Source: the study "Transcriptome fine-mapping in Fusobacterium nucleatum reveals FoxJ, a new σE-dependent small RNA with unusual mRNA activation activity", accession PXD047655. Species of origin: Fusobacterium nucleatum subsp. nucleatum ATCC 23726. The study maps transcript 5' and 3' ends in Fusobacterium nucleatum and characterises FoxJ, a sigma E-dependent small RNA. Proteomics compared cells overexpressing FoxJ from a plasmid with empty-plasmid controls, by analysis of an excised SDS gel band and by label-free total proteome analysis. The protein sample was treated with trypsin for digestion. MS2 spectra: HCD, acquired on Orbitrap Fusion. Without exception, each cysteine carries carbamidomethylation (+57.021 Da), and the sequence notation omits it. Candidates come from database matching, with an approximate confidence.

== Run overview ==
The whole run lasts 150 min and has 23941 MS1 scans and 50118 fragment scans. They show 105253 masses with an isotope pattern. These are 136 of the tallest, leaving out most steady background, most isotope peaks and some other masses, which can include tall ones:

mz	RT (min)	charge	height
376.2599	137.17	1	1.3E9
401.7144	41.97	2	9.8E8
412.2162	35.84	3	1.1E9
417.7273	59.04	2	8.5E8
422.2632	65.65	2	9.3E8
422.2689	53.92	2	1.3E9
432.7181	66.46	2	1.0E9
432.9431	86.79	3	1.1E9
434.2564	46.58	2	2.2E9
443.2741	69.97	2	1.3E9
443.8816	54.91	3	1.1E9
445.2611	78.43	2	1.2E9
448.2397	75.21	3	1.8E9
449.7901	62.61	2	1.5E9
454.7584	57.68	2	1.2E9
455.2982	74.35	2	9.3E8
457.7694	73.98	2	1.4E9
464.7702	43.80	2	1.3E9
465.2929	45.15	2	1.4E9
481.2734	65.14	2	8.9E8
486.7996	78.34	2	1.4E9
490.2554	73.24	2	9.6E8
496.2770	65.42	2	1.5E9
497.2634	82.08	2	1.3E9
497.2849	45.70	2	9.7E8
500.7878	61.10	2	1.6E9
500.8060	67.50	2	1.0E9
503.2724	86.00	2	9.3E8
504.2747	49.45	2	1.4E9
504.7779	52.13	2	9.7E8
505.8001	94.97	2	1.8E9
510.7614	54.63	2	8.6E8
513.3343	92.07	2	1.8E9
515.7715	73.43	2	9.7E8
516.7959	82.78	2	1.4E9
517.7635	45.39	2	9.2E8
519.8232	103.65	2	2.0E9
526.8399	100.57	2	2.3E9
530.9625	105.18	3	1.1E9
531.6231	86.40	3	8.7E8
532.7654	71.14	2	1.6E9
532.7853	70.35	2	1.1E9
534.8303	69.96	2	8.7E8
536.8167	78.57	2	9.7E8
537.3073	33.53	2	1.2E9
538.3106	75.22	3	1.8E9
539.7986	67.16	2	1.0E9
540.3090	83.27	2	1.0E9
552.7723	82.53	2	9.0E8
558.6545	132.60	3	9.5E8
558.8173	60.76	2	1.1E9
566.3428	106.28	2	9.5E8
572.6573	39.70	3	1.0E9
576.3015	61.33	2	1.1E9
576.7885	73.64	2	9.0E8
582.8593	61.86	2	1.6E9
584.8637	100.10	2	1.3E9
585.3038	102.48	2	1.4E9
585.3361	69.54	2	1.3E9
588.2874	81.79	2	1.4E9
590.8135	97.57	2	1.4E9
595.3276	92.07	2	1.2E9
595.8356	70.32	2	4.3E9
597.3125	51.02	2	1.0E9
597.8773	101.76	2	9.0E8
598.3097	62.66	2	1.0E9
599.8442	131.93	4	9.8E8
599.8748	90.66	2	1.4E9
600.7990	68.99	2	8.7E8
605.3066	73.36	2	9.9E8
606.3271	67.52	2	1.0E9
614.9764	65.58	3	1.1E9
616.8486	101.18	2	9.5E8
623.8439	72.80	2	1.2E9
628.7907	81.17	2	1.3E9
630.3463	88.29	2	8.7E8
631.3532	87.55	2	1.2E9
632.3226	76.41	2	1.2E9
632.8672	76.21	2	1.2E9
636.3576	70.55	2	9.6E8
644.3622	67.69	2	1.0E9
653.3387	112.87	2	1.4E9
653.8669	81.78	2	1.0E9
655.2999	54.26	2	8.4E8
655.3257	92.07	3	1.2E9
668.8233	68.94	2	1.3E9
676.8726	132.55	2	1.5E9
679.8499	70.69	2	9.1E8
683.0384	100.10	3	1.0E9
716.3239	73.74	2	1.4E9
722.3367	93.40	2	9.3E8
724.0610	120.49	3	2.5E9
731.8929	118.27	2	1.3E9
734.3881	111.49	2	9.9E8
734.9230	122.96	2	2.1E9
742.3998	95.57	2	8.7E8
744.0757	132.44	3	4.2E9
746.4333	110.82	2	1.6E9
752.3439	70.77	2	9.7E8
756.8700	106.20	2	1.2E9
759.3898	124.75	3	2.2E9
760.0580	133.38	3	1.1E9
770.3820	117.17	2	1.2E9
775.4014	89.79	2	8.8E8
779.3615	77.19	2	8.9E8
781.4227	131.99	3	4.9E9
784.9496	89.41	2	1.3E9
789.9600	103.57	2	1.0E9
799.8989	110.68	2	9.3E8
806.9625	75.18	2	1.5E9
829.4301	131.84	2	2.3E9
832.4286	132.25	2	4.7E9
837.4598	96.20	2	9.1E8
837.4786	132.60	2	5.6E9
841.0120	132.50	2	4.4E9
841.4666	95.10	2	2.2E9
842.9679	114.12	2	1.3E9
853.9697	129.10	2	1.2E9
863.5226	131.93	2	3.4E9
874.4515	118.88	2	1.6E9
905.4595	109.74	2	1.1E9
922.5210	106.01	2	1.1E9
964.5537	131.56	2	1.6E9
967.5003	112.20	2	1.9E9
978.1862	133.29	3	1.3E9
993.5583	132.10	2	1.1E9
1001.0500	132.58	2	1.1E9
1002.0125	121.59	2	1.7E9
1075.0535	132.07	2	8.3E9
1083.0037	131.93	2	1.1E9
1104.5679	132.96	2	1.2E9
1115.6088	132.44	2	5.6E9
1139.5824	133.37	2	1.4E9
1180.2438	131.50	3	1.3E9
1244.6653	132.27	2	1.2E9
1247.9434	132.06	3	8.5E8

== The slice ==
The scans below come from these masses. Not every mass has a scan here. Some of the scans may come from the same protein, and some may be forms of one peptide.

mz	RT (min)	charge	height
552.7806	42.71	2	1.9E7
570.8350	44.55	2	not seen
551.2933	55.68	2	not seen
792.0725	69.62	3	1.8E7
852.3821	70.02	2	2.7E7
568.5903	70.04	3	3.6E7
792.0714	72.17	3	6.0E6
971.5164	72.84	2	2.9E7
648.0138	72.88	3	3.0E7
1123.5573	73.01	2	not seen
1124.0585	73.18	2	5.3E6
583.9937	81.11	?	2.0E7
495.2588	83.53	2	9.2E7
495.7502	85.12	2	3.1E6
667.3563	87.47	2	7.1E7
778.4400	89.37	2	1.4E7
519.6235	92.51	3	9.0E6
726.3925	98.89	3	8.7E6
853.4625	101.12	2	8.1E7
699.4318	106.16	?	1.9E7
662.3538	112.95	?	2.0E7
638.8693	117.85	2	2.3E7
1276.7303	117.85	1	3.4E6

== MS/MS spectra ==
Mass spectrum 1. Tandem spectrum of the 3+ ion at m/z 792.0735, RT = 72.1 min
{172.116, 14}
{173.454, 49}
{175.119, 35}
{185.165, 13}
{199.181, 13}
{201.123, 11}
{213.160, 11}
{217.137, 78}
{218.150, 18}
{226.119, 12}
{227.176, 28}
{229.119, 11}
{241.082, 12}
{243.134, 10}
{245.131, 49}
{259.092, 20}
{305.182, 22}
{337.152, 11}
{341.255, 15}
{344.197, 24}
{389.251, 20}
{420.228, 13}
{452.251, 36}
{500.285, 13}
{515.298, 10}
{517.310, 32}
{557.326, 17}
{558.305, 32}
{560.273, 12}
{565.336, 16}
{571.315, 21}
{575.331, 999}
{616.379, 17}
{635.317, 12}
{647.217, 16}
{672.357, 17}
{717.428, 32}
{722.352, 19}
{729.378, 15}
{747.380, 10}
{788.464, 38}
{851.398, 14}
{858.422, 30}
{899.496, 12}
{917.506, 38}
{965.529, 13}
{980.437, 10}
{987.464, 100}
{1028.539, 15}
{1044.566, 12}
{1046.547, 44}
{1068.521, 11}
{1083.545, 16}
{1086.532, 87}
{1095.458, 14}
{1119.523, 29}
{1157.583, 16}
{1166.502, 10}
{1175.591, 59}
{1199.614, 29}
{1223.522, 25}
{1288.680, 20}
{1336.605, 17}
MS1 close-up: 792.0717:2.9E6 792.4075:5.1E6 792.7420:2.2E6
Assignments: {"b3": 341.255, "y3": 389.251, "y4-NH3": 500.285, "y4": 517.310, "b5": 557.326, "y5": 616.379, "b6": 672.357, "y6": 717.428, "b7": 729.378, "y7": 788.464, "b8": 858.422, "y8-H2O": 899.496, "y8": 917.506, "b9": 987.464, "y9-H2O": 1028.539, "y9": 1046.547, "b10-H2O": 1068.521, "b10": 1086.532, "y10-H2O": 1157.583, "y10": 1175.591, "b11": 1199.614, "y11": 1288.680}
Candidate: KLVTDN[+0.9840]GEEVIEEEATVQNKK (95%)

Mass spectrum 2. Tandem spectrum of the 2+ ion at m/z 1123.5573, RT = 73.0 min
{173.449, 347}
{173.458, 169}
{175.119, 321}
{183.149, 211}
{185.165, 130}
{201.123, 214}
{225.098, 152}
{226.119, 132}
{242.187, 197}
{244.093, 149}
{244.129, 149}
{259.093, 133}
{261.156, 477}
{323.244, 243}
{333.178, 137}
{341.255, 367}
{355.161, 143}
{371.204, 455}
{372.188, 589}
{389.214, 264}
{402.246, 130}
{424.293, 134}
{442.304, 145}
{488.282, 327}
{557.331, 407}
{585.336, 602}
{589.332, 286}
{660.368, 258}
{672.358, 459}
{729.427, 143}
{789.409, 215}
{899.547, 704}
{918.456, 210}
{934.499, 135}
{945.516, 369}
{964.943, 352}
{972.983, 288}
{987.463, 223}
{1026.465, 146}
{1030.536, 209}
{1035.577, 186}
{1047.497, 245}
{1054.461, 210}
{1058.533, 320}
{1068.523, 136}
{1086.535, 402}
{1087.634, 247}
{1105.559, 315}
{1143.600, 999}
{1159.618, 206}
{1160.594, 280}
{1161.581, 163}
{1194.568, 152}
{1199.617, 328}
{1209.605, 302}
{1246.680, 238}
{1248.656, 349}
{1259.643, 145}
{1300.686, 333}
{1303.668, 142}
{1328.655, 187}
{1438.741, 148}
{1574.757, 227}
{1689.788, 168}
Compared with scan 1, this peptide measures about 128.10 Da lighter. The peaks in common include that scan's b3, b5, b6, b9, b10 and b11. Moved by the same mass: scan 1's y3 to 261.156 (y2 here), y4 to 389.214 (y3 here), y5 to 488.282 (y4 here), y6 to 589.332 (y5 here), y7 to 660.368 (y6 here).
Assignments: {"int(VT)": 201.123, "b2": 242.187, "y2-NH3": 244.129, "int(EE)": 259.093, "y2": 261.156, "b3-H2O": 323.244, "b3": 341.255, "y3-H2O": 371.204, "y3-NH3": 372.188, "y3": 389.214, "b4-H2O": 424.293, "b4": 442.304, "y4": 488.282, "b5": 557.331, "y5": 589.332, "y6": 660.368, "b6": 672.358, "y7": 789.409, "y8": 918.456, "b9": 987.463, "y9": 1047.497, "a10": 1058.533, "b10-H2O": 1068.523, "b10": 1086.535, "b11": 1199.617, "y11": 1259.643, "b12": 1328.655, "y14": 1574.757, "y15": 1689.788}
Candidate: KLVTDN[+0.9840]GEEVIEEEATVQNK (99%)

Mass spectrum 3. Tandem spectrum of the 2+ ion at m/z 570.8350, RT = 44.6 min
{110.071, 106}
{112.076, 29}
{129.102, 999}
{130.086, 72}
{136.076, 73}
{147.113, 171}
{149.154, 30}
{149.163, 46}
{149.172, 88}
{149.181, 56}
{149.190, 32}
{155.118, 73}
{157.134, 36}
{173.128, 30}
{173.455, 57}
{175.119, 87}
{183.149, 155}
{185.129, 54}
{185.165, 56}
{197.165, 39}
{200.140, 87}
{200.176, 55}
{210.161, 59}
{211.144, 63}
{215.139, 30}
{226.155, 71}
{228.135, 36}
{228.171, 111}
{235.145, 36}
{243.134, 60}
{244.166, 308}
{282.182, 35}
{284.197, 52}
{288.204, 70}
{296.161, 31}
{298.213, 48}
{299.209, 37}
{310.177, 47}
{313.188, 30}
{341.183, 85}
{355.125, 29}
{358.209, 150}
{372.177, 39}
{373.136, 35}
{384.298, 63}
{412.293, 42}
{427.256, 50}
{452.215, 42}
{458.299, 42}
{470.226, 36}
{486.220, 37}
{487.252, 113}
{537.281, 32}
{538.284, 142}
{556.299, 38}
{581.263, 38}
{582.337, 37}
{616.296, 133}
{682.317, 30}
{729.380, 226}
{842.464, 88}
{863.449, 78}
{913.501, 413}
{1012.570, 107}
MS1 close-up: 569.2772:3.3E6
Assignments: {"y1-H2O": 129.102, "y1-NH3": 130.086, "y1": 147.113, "int(AI-CO)": 157.134, "int(AI)": 185.129, "a2": 200.176, "b2-H2O": 210.161, "b2-NH3": 211.144, "int(IE-CO)": 215.139, "y2-H2O": 226.155, "b2": 228.171, "int(IE)": 243.134, "y2": 244.166, "b3-NH3": 282.182, "int(VAI)": 284.197, "int(AII)": 298.213, "b3": 299.209, "y3-NH3": 341.183, "int(EEN-H2O)": 355.125, "y3": 358.209, "int(IEE)": 372.177, "int(EEN)": 373.136, "a4": 384.298, "b4": 412.293, "int(AIIE)": 427.256, "y4-NH3": 470.226, "int(IEEN)": 486.220, "y4": 487.252, "y5": 616.296, "y6": 729.380, "y7": 842.464, "y8": 913.501, "y9": 1012.570}
Candidate: KVAIIEENPK (99%)

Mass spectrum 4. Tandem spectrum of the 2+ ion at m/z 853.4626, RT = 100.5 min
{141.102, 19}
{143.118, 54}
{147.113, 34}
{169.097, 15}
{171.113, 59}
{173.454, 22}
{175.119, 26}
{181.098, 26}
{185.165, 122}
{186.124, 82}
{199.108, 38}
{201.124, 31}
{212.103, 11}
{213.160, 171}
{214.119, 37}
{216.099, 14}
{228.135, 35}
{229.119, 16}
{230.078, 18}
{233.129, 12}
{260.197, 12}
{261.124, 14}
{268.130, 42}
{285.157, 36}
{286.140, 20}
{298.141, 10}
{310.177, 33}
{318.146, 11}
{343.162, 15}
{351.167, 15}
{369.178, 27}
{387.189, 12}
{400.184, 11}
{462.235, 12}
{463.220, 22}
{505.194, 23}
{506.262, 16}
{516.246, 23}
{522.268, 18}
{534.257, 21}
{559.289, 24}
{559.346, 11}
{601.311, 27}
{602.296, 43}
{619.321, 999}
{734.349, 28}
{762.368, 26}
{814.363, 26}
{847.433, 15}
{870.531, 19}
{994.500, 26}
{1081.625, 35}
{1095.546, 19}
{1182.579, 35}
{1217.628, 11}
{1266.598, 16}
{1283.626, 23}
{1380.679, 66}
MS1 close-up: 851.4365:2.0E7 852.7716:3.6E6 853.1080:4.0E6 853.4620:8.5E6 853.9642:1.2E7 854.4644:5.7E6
Assignments: {"int(PT-CO)": 171.113, "y1": 175.119, "int(PT-H2O)": 181.098, "a2": 185.165, "int(PT)": 199.108, "int(ID-CO)": 201.124, "b2": 213.160, "int(ID)": 229.119, "int(PY-CO)": 233.129, "int(PY)": 261.124, "int(PTS-H2O)": 268.130, "int(PTS)": 286.140, "int(PTST)": 387.189, "y4": 522.268, "int(PTSTF)": 534.257, "y5-H2O": 601.311, "y5-NH3": 602.296, "y5": 619.321, "y6": 734.349, "y7": 847.433, "y8": 994.500, "y9": 1095.546, "y10": 1182.579, "y11-NH3": 1266.598, "y11": 1283.626, "y12": 1380.679}
Candidate: VLIPTSTFIDPPYSR (99%)

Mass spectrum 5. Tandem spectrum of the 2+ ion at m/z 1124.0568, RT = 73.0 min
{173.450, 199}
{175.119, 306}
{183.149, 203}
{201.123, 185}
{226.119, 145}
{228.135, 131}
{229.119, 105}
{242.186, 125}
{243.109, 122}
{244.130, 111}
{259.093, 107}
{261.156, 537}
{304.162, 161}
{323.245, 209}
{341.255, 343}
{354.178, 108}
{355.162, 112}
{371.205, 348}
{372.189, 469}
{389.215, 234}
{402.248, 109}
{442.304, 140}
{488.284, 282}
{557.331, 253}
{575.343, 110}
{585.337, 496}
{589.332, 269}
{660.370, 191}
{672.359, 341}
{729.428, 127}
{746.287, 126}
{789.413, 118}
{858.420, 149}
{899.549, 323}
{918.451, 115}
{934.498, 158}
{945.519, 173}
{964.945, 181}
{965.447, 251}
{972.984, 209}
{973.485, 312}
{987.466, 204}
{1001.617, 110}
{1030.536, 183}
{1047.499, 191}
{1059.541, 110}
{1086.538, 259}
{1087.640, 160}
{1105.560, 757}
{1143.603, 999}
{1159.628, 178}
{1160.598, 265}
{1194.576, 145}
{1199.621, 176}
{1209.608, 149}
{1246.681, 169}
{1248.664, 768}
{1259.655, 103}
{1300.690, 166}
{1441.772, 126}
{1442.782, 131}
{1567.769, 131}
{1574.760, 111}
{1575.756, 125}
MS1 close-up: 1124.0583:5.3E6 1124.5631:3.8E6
Assignments: {"b2": 242.186, "y2-NH3": 244.130, "y2": 261.156, "b3-H2O": 323.245, "b3": 341.255, "y3-H2O": 371.205, "y3-NH3": 372.189, "y3": 389.215, "b4": 442.304, "y4": 488.284, "b5": 557.331, "y5": 589.332, "y6": 660.370, "b6": 672.359, "y7": 789.413, "b8": 858.420, "y8": 918.451, "b9": 987.466, "y9": 1047.499, "b10": 1086.538, "b11": 1199.621, "y11": 1259.655, "y14": 1574.760, "y14 M+1": 1575.756}
Candidate: KLVTDN[+0.9840]GEEVIEEEATVQNK isolated at M+1 (90%)

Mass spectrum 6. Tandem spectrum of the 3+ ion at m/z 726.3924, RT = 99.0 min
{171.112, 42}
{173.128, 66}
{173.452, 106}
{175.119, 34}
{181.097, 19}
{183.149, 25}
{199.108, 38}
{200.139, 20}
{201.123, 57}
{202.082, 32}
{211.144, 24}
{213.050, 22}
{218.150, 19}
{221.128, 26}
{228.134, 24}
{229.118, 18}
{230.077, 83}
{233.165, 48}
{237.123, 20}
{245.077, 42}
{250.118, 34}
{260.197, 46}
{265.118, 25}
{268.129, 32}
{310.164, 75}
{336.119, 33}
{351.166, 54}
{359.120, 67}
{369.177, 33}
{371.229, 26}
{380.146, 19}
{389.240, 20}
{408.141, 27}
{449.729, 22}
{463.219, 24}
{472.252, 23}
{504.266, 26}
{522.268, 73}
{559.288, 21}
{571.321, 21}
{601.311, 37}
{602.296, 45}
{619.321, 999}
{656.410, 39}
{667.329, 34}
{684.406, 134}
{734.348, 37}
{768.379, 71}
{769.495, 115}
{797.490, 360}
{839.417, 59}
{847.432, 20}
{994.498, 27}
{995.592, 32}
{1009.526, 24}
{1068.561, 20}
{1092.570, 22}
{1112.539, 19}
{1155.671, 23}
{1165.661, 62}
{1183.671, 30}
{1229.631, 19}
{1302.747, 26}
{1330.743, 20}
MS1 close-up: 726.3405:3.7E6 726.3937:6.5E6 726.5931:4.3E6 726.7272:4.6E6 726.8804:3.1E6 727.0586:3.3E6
Against scan 4, the neutral mass is about 471.24 Da heavier. The peaks in common include that scan's y1, y4, y5, y6, y7 and y8. Shifted by that mass: scan 4's b2 to 684.406 (b6 here).
Assignments: {"int(PT-CO)": 171.112, "a2": 173.128, "y1": 175.119, "int(PT-H2O)": 181.097, "int(IP-CO)": 183.149, "int(PT)": 199.108, "b2": 201.123, "int(IP)": 211.144, "int(ID)": 229.118, "y5++": 310.164, "b4": 472.252, "y4": 522.268, "b5": 571.321, "y5-H2O": 601.311, "y5-NH3": 602.296, "y5": 619.321, "a6": 656.410, "b6": 684.406, "y6": 734.348, "a7": 769.495, "b7": 797.490, "y7": 847.432, "y8": 994.498, "b9": 995.592, "a11": 1155.671, "b11-H2O": 1165.661, "b11": 1183.671, "a12": 1302.747, "b12": 1330.743}
Candidate: LSDRVLIPTSTFIDPPYSR (99%)
Likely also present: NDEYGDPLINDHHAVAMGLATYDELK, 4+, precursor 726.09. Ions: b2 230.077, y2 260.197, b3 359.120, y3 389.240, y4 504.266, y5 667.329, y6 768.379, y7 839.417, y9 1009.526

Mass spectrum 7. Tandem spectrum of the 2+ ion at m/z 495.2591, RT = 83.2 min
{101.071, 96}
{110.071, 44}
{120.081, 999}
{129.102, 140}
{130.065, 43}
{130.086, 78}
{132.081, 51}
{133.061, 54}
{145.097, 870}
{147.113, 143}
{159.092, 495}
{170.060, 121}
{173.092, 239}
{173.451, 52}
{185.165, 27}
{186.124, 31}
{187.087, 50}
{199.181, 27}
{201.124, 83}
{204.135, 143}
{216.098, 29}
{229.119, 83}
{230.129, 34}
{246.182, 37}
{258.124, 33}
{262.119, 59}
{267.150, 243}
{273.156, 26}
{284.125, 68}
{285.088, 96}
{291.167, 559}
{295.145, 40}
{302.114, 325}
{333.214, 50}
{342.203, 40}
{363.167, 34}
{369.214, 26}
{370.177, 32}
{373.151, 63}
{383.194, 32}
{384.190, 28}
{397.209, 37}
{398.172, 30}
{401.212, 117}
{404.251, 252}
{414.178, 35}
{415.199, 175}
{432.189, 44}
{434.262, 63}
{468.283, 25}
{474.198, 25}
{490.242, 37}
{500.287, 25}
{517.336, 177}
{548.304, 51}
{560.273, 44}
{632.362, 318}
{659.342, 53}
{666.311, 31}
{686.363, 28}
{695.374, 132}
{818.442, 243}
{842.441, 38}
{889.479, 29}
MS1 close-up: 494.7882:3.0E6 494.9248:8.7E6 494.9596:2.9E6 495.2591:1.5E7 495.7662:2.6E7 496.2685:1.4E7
Assignments: {"immonium F": 120.081, "y1-H2O": 129.102, "y1-NH3": 130.086, "y1": 147.113, "y2": 246.182, "a2": 267.150, "b2": 295.145, "y3": 333.214, "int(FNT)": 363.167, "y4": 434.262, "y5": 548.304, "y6": 695.374, "y7": 842.441}
Candidate: FFFNTSVK (99%)
Likely also present: TAWDIISGK, 2+, precursor 495.77. Ions: b2 173.092, y2 204.135, y3 291.167, y4 404.251, b4 474.198, y5 517.336, y6 632.362, y7 818.442, y8 889.479

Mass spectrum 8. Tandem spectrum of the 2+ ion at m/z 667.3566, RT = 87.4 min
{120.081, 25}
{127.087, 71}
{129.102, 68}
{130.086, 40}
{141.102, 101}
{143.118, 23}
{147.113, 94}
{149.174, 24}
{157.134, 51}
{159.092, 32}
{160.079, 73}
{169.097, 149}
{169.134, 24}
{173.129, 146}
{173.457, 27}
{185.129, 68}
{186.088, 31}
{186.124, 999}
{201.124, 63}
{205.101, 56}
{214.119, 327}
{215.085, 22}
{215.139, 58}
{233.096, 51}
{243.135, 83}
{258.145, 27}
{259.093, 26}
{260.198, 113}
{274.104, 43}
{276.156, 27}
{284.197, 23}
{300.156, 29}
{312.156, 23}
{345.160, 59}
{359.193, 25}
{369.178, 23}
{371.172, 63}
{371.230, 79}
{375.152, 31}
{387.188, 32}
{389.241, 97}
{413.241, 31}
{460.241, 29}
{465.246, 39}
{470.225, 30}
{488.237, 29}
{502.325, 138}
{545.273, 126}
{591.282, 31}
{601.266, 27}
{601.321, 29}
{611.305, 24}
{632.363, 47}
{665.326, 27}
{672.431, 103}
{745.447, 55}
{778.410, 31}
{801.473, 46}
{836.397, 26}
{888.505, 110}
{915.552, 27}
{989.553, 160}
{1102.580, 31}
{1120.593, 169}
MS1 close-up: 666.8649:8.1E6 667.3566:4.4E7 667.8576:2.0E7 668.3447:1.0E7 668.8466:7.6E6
Assignments: {"y1-H2O": 129.102, "y1-NH3": 130.086, "y1": 147.113, "a2": 186.124, "int(MT-CO)": 205.101, "b2": 214.119, "int(MT-H2O)": 215.085, "int(LE-CO)": 215.139, "int(MT)": 233.096, "int(LE)": 243.135, "y2": 260.198, "int(SEG)": 274.104, "int(GIL)": 284.197, "int(EGI)": 300.156, "b3": 345.160, "y3-H2O": 371.230, "int(TSEG)": 375.152, "int(SEGI)": 387.188, "y3": 389.241, "int(EGIL)": 413.241, "y4": 502.325, "y6": 672.431, "y7": 801.473, "y8": 888.505, "y9": 989.553, "y10-H2O": 1102.580, "y10": 1120.593}
Candidate: NVMTSEGILELK (99%)

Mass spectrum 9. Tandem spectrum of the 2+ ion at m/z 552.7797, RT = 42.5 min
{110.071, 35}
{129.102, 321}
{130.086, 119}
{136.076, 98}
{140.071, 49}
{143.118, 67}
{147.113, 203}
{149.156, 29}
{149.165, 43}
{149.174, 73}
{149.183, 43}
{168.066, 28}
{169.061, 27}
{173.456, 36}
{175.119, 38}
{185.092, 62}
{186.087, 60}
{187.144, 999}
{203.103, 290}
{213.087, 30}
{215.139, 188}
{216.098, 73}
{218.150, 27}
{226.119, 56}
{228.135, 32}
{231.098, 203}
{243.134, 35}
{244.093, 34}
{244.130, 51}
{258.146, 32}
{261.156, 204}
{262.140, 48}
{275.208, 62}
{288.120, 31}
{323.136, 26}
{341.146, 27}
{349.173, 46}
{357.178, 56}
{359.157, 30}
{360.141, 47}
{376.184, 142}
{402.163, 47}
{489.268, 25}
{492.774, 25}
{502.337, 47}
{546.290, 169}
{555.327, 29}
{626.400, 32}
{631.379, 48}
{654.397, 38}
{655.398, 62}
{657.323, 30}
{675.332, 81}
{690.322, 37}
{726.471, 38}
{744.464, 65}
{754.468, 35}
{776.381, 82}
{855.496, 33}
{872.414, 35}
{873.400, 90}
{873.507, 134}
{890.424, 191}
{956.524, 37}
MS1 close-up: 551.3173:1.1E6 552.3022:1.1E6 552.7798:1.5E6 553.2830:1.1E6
Assignments: {"y1-H2O": 129.102, "y1-NH3": 130.086, "y1": 147.113, "a2": 187.144, "int(TE-CO)": 203.103, "int(TE-H2O)": 213.087, "b2": 215.139, "int(NT)": 216.098, "int(LN)": 228.135, "int(TE)": 231.098, "y2-NH3": 244.130, "y2": 261.156, "int(TEG)": 288.120, "y3-NH3": 359.157, "y3": 376.184, "int(NTEG)": 402.163, "y4": 489.268, "y5": 546.290, "y6-H2O": 657.323, "y6": 675.332, "y7": 776.381, "y8-H2O": 872.414, "y8-NH3": 873.400, "y8": 890.424}
Candidate: TLNTEGIDNK (99%)

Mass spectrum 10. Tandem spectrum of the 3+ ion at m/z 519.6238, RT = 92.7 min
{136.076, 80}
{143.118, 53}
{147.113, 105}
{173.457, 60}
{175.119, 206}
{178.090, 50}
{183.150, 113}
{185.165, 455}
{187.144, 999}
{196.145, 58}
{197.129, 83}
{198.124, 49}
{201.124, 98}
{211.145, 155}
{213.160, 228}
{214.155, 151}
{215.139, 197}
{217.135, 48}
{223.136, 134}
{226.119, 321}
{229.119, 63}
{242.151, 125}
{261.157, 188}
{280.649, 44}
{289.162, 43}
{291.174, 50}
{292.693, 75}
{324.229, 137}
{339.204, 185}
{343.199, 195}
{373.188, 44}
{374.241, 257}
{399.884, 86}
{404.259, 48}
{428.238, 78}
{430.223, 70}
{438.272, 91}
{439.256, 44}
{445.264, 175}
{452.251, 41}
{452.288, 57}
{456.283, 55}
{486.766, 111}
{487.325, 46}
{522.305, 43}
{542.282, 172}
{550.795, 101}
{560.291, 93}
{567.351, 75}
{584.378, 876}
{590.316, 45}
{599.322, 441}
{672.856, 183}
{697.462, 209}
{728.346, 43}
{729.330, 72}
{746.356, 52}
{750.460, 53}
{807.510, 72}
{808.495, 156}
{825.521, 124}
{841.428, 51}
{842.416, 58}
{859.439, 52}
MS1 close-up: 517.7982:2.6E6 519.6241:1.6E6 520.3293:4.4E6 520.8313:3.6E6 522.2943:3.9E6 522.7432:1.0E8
Assignments: {"y1": 175.119, "a2": 185.165, "b2": 213.160, "y3++": 223.136, "y4++": 280.649, "int(PQI)": 339.204, "int(FPQ)": 373.188, "y10+++": 399.884, "y3-NH3": 428.238, "y7++": 430.223, "y3": 445.264, "int(PQIL)": 452.288, "y8++": 486.766, "y9-NH3++": 542.282, "y9++": 550.795, "y4": 560.291, "y10-H2O++": 590.316, "y10++": 599.322, "y11++": 672.856, "y6-H2O": 728.346, "y6-NH3": 729.330, "y6": 746.356, "y7-H2O": 841.428, "y7-NH3": 842.416, "y7": 859.439}
Candidate: IVFPQILGEN[+0.9840]NRR (99%)

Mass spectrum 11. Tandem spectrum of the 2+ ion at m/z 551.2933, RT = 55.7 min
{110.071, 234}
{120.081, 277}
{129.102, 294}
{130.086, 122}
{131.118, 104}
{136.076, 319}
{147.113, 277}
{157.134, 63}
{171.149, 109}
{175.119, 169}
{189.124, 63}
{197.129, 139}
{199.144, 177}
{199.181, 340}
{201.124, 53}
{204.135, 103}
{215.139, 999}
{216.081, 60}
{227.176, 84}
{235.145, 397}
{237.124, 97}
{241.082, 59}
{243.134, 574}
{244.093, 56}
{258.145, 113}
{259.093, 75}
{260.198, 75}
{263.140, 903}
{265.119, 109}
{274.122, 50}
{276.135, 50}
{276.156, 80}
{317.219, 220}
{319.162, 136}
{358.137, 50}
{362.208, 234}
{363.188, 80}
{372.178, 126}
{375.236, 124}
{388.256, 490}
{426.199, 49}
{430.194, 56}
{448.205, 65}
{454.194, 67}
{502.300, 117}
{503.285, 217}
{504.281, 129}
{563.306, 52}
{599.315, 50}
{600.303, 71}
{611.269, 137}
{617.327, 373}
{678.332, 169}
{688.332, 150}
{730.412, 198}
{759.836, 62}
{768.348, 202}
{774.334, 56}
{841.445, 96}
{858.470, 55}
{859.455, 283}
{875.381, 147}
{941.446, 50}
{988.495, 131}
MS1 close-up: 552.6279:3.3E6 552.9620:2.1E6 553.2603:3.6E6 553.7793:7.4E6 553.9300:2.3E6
Assignments: {"y1-H2O": 129.102, "y1-NH3": 130.086, "y1": 147.113, "a2": 215.139, "int(EE-H2O)": 241.082, "b2": 243.134, "int(N[+0.9840]AG)": 244.093, "int(EE)": 259.093, "y2": 260.198, "y3": 317.219, "int(NN[+0.9840]AG)": 358.137, "b3": 372.178, "y4": 388.256, "y5": 503.285, "y6-NH3": 600.303, "y6": 617.327, "y7": 730.412, "b7-NH3": 768.348, "y8-H2O": 841.445, "y8": 859.455, "y9": 988.495}
Candidate: LEELNN[+0.9840]AGIK (55%); LEELN[+0.9840]NAGIK (40%)
Localization is not certain.

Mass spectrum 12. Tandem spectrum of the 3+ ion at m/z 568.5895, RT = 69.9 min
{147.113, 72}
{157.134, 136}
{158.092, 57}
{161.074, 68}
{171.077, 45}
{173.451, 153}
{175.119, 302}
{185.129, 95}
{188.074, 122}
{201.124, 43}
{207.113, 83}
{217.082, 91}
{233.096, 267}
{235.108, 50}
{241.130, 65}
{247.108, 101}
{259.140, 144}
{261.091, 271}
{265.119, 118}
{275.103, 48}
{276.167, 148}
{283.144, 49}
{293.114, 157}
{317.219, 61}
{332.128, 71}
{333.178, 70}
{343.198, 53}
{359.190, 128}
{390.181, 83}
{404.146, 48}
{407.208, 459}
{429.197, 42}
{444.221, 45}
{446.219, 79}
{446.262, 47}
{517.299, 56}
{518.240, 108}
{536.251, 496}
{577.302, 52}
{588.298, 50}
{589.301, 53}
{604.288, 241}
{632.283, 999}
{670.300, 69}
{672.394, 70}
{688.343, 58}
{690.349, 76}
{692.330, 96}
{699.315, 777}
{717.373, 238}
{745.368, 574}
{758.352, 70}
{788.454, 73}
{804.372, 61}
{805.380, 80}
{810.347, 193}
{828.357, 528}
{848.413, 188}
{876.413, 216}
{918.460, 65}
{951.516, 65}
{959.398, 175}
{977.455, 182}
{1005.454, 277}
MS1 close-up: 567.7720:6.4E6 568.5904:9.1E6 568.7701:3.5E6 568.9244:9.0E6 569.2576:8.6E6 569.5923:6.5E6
Assignments: {"y1-NH3": 158.092, "a2": 161.074, "y1": 175.119, "int(MT)": 233.096, "y2-NH3": 259.140, "int(EY-CO)": 265.119, "int(EY-H2O)": 275.103, "y2": 276.167, "int(EY)": 293.114, "y3-NH3": 390.181, "y3": 407.208, "b4-NH3": 429.197, "int(TRGE)": 444.221, "b4": 446.219, "y4-H2O": 518.240, "y4": 536.251, "a6": 604.288, "b6": 632.283, "y5": 699.315, "a7": 717.373, "b7": 745.368, "y12++": 758.352, "y6-H2O": 810.347, "y6": 828.357, "a8": 848.413, "b8": 876.413, "y7": 959.398, "a9": 977.455, "b9": 1005.454}
Candidate: GMTRGEIMEYEMTR (99%)
Likely also present: MEAIDEMVAK, 2+, precursor 568.77. Ions: y1 147.113, b2 261.091, y3 317.219, b3 332.128, y5 577.302, y6 692.330

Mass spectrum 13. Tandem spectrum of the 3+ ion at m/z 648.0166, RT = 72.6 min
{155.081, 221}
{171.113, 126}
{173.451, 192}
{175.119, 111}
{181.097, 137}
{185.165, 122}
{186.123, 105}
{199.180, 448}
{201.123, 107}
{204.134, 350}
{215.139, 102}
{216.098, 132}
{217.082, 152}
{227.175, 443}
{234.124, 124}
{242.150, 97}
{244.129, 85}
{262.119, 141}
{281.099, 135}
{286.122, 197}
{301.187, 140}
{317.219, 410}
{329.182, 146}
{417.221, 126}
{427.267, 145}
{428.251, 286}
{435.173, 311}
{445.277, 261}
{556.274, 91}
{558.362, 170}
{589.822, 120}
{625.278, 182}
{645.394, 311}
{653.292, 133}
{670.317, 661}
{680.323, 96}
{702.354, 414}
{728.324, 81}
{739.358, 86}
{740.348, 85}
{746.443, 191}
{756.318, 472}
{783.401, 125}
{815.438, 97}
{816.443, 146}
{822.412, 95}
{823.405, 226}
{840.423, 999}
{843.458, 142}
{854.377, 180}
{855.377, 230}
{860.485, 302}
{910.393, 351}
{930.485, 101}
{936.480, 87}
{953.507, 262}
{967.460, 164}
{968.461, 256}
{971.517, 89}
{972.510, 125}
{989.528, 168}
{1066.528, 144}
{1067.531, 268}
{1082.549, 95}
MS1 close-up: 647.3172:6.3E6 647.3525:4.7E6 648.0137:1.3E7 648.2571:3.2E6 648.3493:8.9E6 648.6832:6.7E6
Assignments: {"int(LG)": 171.113, "y2-H2O": 186.123, "int(SI)": 201.123, "y2": 204.134, "int(NT)": 216.098, "int(TD)": 217.082, "int(IQ)": 242.150, "y3": 317.219, "int(SIQ)": 329.182, "y4-H2O": 427.267, "y4-NH3": 428.251, "y4": 445.277, "b5": 556.274, "y5": 558.362, "y6": 645.394, "b6-NH3": 653.292, "b6": 670.317, "y7": 746.443, "b7": 783.401, "b8-H2O": 822.412, "b8": 840.423, "y8-NH3": 843.458, "y8": 860.485, "b9-NH3": 936.480, "b9": 953.507, "y9-H2O": 971.517, "y9-NH3": 972.510, "y9": 989.528, "b10": 1082.549}
Candidate: KPNTDNLGLENTSIQLGK (99%)

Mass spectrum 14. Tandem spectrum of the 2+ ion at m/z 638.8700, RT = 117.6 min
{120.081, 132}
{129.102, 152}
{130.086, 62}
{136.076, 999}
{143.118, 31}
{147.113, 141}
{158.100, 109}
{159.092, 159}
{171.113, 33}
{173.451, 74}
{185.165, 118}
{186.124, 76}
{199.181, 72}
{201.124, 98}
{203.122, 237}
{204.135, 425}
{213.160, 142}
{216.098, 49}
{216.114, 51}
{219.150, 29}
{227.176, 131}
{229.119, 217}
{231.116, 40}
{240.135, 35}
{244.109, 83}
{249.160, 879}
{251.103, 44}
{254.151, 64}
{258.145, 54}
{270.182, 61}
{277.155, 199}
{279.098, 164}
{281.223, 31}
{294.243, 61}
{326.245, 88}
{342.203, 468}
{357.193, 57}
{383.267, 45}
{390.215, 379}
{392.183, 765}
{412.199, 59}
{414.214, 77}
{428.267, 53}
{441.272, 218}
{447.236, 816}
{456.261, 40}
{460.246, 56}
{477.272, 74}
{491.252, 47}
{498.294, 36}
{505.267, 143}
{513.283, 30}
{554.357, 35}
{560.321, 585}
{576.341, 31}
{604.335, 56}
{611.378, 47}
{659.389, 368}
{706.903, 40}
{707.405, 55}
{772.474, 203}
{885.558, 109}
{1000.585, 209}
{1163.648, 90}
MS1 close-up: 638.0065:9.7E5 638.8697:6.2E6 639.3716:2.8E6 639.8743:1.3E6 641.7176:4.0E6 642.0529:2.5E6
Assignments: {"y1-H2O": 129.102, "y1-NH3": 130.086, "immonium Y": 136.076, "int(IG-CO)": 143.118, "y1": 147.113, "immonium W": 159.092, "int(IG)": 171.113, "int(LV-CO)": 185.165, "y2-H2O": 186.124, "int(LL-CO)": 199.181, "int(DL-CO)": 201.124, "y2": 204.135, "int(LV)": 213.160, "int(GW-CO)": 216.114, "int(LL)": 227.176, "int(DL)": 229.119, "int(GW)": 244.109, "a2": 249.160, "int(YD-CO)": 251.103, "int(VIG)": 270.182, "b2": 277.155, "int(YD)": 279.098, "int(LLV)": 326.245, "int(DLL)": 342.203, "int(IGW)": 357.193, "int(LVIG)": 383.267, "y3": 390.215, "b3": 392.183, "int(IGWG)": 414.214, "int(DLLV)": 441.272, "y4": 447.236, "int(VIGW)": 456.261, "a4": 477.272, "b4": 505.267, "y5": 560.321, "y6": 659.389, "y7": 772.474, "y8": 885.558, "y9": 1000.585, "y10": 1163.648}
Candidate: IYDLLVIGWGK (99%)

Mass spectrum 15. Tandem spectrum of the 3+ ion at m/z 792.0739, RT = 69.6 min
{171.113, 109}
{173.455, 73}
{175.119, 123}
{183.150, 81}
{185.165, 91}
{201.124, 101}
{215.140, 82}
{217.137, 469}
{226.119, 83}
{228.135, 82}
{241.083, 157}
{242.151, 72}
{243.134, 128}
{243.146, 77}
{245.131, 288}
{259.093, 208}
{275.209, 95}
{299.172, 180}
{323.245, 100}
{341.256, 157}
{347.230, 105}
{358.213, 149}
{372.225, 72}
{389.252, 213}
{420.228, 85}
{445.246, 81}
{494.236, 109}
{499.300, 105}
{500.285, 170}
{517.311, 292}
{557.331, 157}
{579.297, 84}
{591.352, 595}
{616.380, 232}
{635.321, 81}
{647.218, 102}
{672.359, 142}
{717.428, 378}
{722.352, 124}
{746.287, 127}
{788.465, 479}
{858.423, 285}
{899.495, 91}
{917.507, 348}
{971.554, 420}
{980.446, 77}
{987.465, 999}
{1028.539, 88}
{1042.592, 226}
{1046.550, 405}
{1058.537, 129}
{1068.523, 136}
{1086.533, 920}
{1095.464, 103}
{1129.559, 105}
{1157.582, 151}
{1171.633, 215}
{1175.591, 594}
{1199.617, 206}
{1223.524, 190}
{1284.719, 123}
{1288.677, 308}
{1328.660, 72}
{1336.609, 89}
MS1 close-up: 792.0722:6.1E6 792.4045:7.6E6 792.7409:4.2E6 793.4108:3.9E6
Same precursor as scan 1, but 2 min earlier. The peaks in common include that scan's y4, y5, y6, y7, y8, y9, y10 and y11.
Assignments: {"int(VT)": 201.124, "int(IE-CO)": 215.140, "int(VQ)": 228.135, "int(EE-H2O)": 241.083, "int(IE)": 243.134, "int(NK)": 243.146, "int(EE)": 259.093, "y2": 275.209, "b3-H2O": 323.245, "b3": 341.256, "y3-NH3": 372.225, "y3": 389.252, "b9++": 494.236, "y4-H2O": 499.300, "y4-NH3": 500.285, "y4": 517.311, "b5": 557.331, "y10-H2O++": 579.297, "y5": 616.380, "b6": 672.359, "y6": 717.428, "y7": 788.465, "b8": 858.423, "y8-H2O": 899.495, "y8": 917.507, "b9": 987.465, "y9-H2O": 1028.539, "y9": 1046.550, "a10": 1058.537, "b10-H2O": 1068.523, "b10": 1086.533, "y10-H2O": 1157.582, "y10": 1175.591, "b11": 1199.617, "y11": 1288.677, "b12": 1328.660}
Candidate: KLVTDN[+0.9840]GEEVIEEEATVQNKK (98%)

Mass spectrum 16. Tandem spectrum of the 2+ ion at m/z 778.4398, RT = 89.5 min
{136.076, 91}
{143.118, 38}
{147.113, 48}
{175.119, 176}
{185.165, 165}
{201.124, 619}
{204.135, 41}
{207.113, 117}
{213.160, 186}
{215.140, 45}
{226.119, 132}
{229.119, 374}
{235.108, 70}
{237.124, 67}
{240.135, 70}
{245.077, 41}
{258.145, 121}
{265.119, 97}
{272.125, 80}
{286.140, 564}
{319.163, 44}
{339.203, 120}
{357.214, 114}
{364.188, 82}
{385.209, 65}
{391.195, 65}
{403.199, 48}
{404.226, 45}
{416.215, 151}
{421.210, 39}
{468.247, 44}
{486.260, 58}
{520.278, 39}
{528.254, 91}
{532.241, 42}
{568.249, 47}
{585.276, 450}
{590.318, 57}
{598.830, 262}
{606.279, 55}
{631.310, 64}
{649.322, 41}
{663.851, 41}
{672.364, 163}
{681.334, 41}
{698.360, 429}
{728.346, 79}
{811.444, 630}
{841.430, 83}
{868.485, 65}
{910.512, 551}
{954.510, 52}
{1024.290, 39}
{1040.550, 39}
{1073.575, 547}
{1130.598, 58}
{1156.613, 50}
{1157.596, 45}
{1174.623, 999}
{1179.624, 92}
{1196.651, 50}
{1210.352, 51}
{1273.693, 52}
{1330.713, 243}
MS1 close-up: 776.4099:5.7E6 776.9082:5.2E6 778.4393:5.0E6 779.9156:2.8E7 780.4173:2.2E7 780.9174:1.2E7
Relative to scan 10, the neutral mass is about 0.98 Da lighter. Shared peaks include scan 10's b2 and y1. Moved by the same mass, divided by the ion's charge: scan 10's y10++ to 598.830, y11++ to 672.364.
Assignments: {"y1": 175.119, "a2": 185.165, "b2": 213.160, "y6-H2O++": 364.188, "y10-NH3++": 590.318, "y10++": 598.830, "y11-NH3++": 663.851, "y11++": 672.364, "y6-NH3": 728.346, "y7-NH3": 841.430, "y8-NH3": 954.510, "y10-NH3": 1179.624, "y10": 1196.651}
Candidate: IVFPQILGENNRR (90%)

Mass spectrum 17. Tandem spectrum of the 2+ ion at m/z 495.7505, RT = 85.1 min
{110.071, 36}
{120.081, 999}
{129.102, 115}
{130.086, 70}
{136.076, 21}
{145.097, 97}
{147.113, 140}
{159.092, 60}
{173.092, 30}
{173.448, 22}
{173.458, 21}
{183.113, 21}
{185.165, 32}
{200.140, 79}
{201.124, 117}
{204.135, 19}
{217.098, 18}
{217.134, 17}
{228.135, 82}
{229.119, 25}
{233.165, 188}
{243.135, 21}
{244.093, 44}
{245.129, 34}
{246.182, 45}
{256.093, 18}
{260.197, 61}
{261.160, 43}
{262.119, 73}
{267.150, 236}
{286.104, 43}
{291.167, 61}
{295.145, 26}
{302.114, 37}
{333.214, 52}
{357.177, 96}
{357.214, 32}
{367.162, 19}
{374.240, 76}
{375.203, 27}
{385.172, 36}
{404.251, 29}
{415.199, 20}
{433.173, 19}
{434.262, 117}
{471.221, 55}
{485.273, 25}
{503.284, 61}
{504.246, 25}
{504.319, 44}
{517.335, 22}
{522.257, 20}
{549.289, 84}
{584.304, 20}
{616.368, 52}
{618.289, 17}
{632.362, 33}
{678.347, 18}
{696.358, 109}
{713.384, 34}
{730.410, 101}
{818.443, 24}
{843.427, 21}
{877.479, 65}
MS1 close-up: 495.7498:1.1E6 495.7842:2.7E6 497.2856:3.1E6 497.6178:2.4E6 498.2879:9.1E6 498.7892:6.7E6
Against scan 7, the neutral mass is about 0.98 Da heavier. Shared peaks include that scan's b2, y1, y2, y3 and y4. Shifted by that mass: that scan's y5 to 549.289, y6 to 696.358, y7 to 843.427.
Assignments: {"immonium F": 120.081, "y1-H2O": 129.102, "y1-NH3": 130.086, "y1": 147.113, "y2": 246.182, "a2": 267.150, "b2": 295.145, "y3": 333.214, "y4": 434.262, "y5": 549.289, "y6-H2O": 678.347, "y6": 696.358, "y7": 843.427}
Candidate: FFFN[+0.9840]TSVK (99%)

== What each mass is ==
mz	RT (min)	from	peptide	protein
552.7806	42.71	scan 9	TLNTEGIDNK	Pyridine nucleotide-disulfide oxidoreductase (D5RDR4)
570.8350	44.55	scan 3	KVAIIEENPK	Pyridine nucleotide-disulfide oxidoreductase (D5RDR4)
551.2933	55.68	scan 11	LEELNN[+0.9840]AGIK (site uncertain)	Lipoprotein (D5REK5)
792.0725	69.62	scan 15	KLVTDN[+0.9840]GEEVIEEEATVQNKK	Lipoprotein (D5REK5)
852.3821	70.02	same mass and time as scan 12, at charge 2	GMTRGEIMEYEMTR	Lipoprotein (D5REK5)
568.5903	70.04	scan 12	GMTRGEIMEYEMTR	Lipoprotein (D5REK5)
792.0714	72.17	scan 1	KLVTDN[+0.9840]GEEVIEEEATVQNKK	Lipoprotein (D5REK5)
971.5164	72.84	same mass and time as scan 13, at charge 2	KPNTDNLGLENTSIQLGK	Pyridine nucleotide-disulfide oxidoreductase (D5RDR4)
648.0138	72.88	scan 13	KPNTDNLGLENTSIQLGK	Pyridine nucleotide-disulfide oxidoreductase (D5RDR4)
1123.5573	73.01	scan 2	KLVTDN[+0.9840]GEEVIEEEATVQNK	Lipoprotein (D5REK5)
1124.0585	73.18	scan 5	KLVTDN[+0.9840]GEEVIEEEATVQNK isolated at M+1	Lipoprotein (D5REK5)
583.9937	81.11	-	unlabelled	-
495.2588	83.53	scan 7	FFFNTSVK	Pyridine nucleotide-disulfide oxidoreductase (D5RDR4)
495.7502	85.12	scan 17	FFFN[+0.9840]TSVK	Pyridine nucleotide-disulfide oxidoreductase (D5RDR4)
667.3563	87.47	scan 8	NVMTSEGILELK	Pyridine nucleotide-disulfide oxidoreductase (D5RDR4)
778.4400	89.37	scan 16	IVFPQILGENNRR	Pyridine nucleotide-disulfide oxidoreductase (D5RDR4)
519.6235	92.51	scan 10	IVFPQILGEN[+0.9840]NRR	Pyridine nucleotide-disulfide oxidoreductase (D5RDR4)
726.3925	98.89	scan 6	LSDRVLIPTSTFIDPPYSR	Pyridine nucleotide-disulfide oxidoreductase (D5RDR4)
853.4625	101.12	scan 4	VLIPTSTFIDPPYSR	Pyridine nucleotide-disulfide oxidoreductase (D5RDR4)
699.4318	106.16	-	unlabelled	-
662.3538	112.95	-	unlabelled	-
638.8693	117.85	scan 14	IYDLLVIGWGK	Pyridine nucleotide-disulfide oxidoreductase (D5RDR4)
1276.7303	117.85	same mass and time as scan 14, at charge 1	IYDLLVIGWGK	Pyridine nucleotide-disulfide oxidoreductase (D5RDR4)

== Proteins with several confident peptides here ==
- Scans 1, 2, 5, 11, 12 and 15: 4 peptides of Lipoprotein (HMPREF0397_1640, D5REK5). These scans cover residues 51-71, 75-88 and 120-129 of its 129 residues.
- Scans 3, 4, 6, 7, 8, 9, 10, 13, 14, 16 and 17: 9 peptides of Pyridine nucleotide-disulfide oxidoreductase (HMPREF0397_1349, D5RDR4). These scans cover residues 4-14, 29-38, 151-172, 233-240, 274-291, 330-342 and 344-362 of its 459 residues.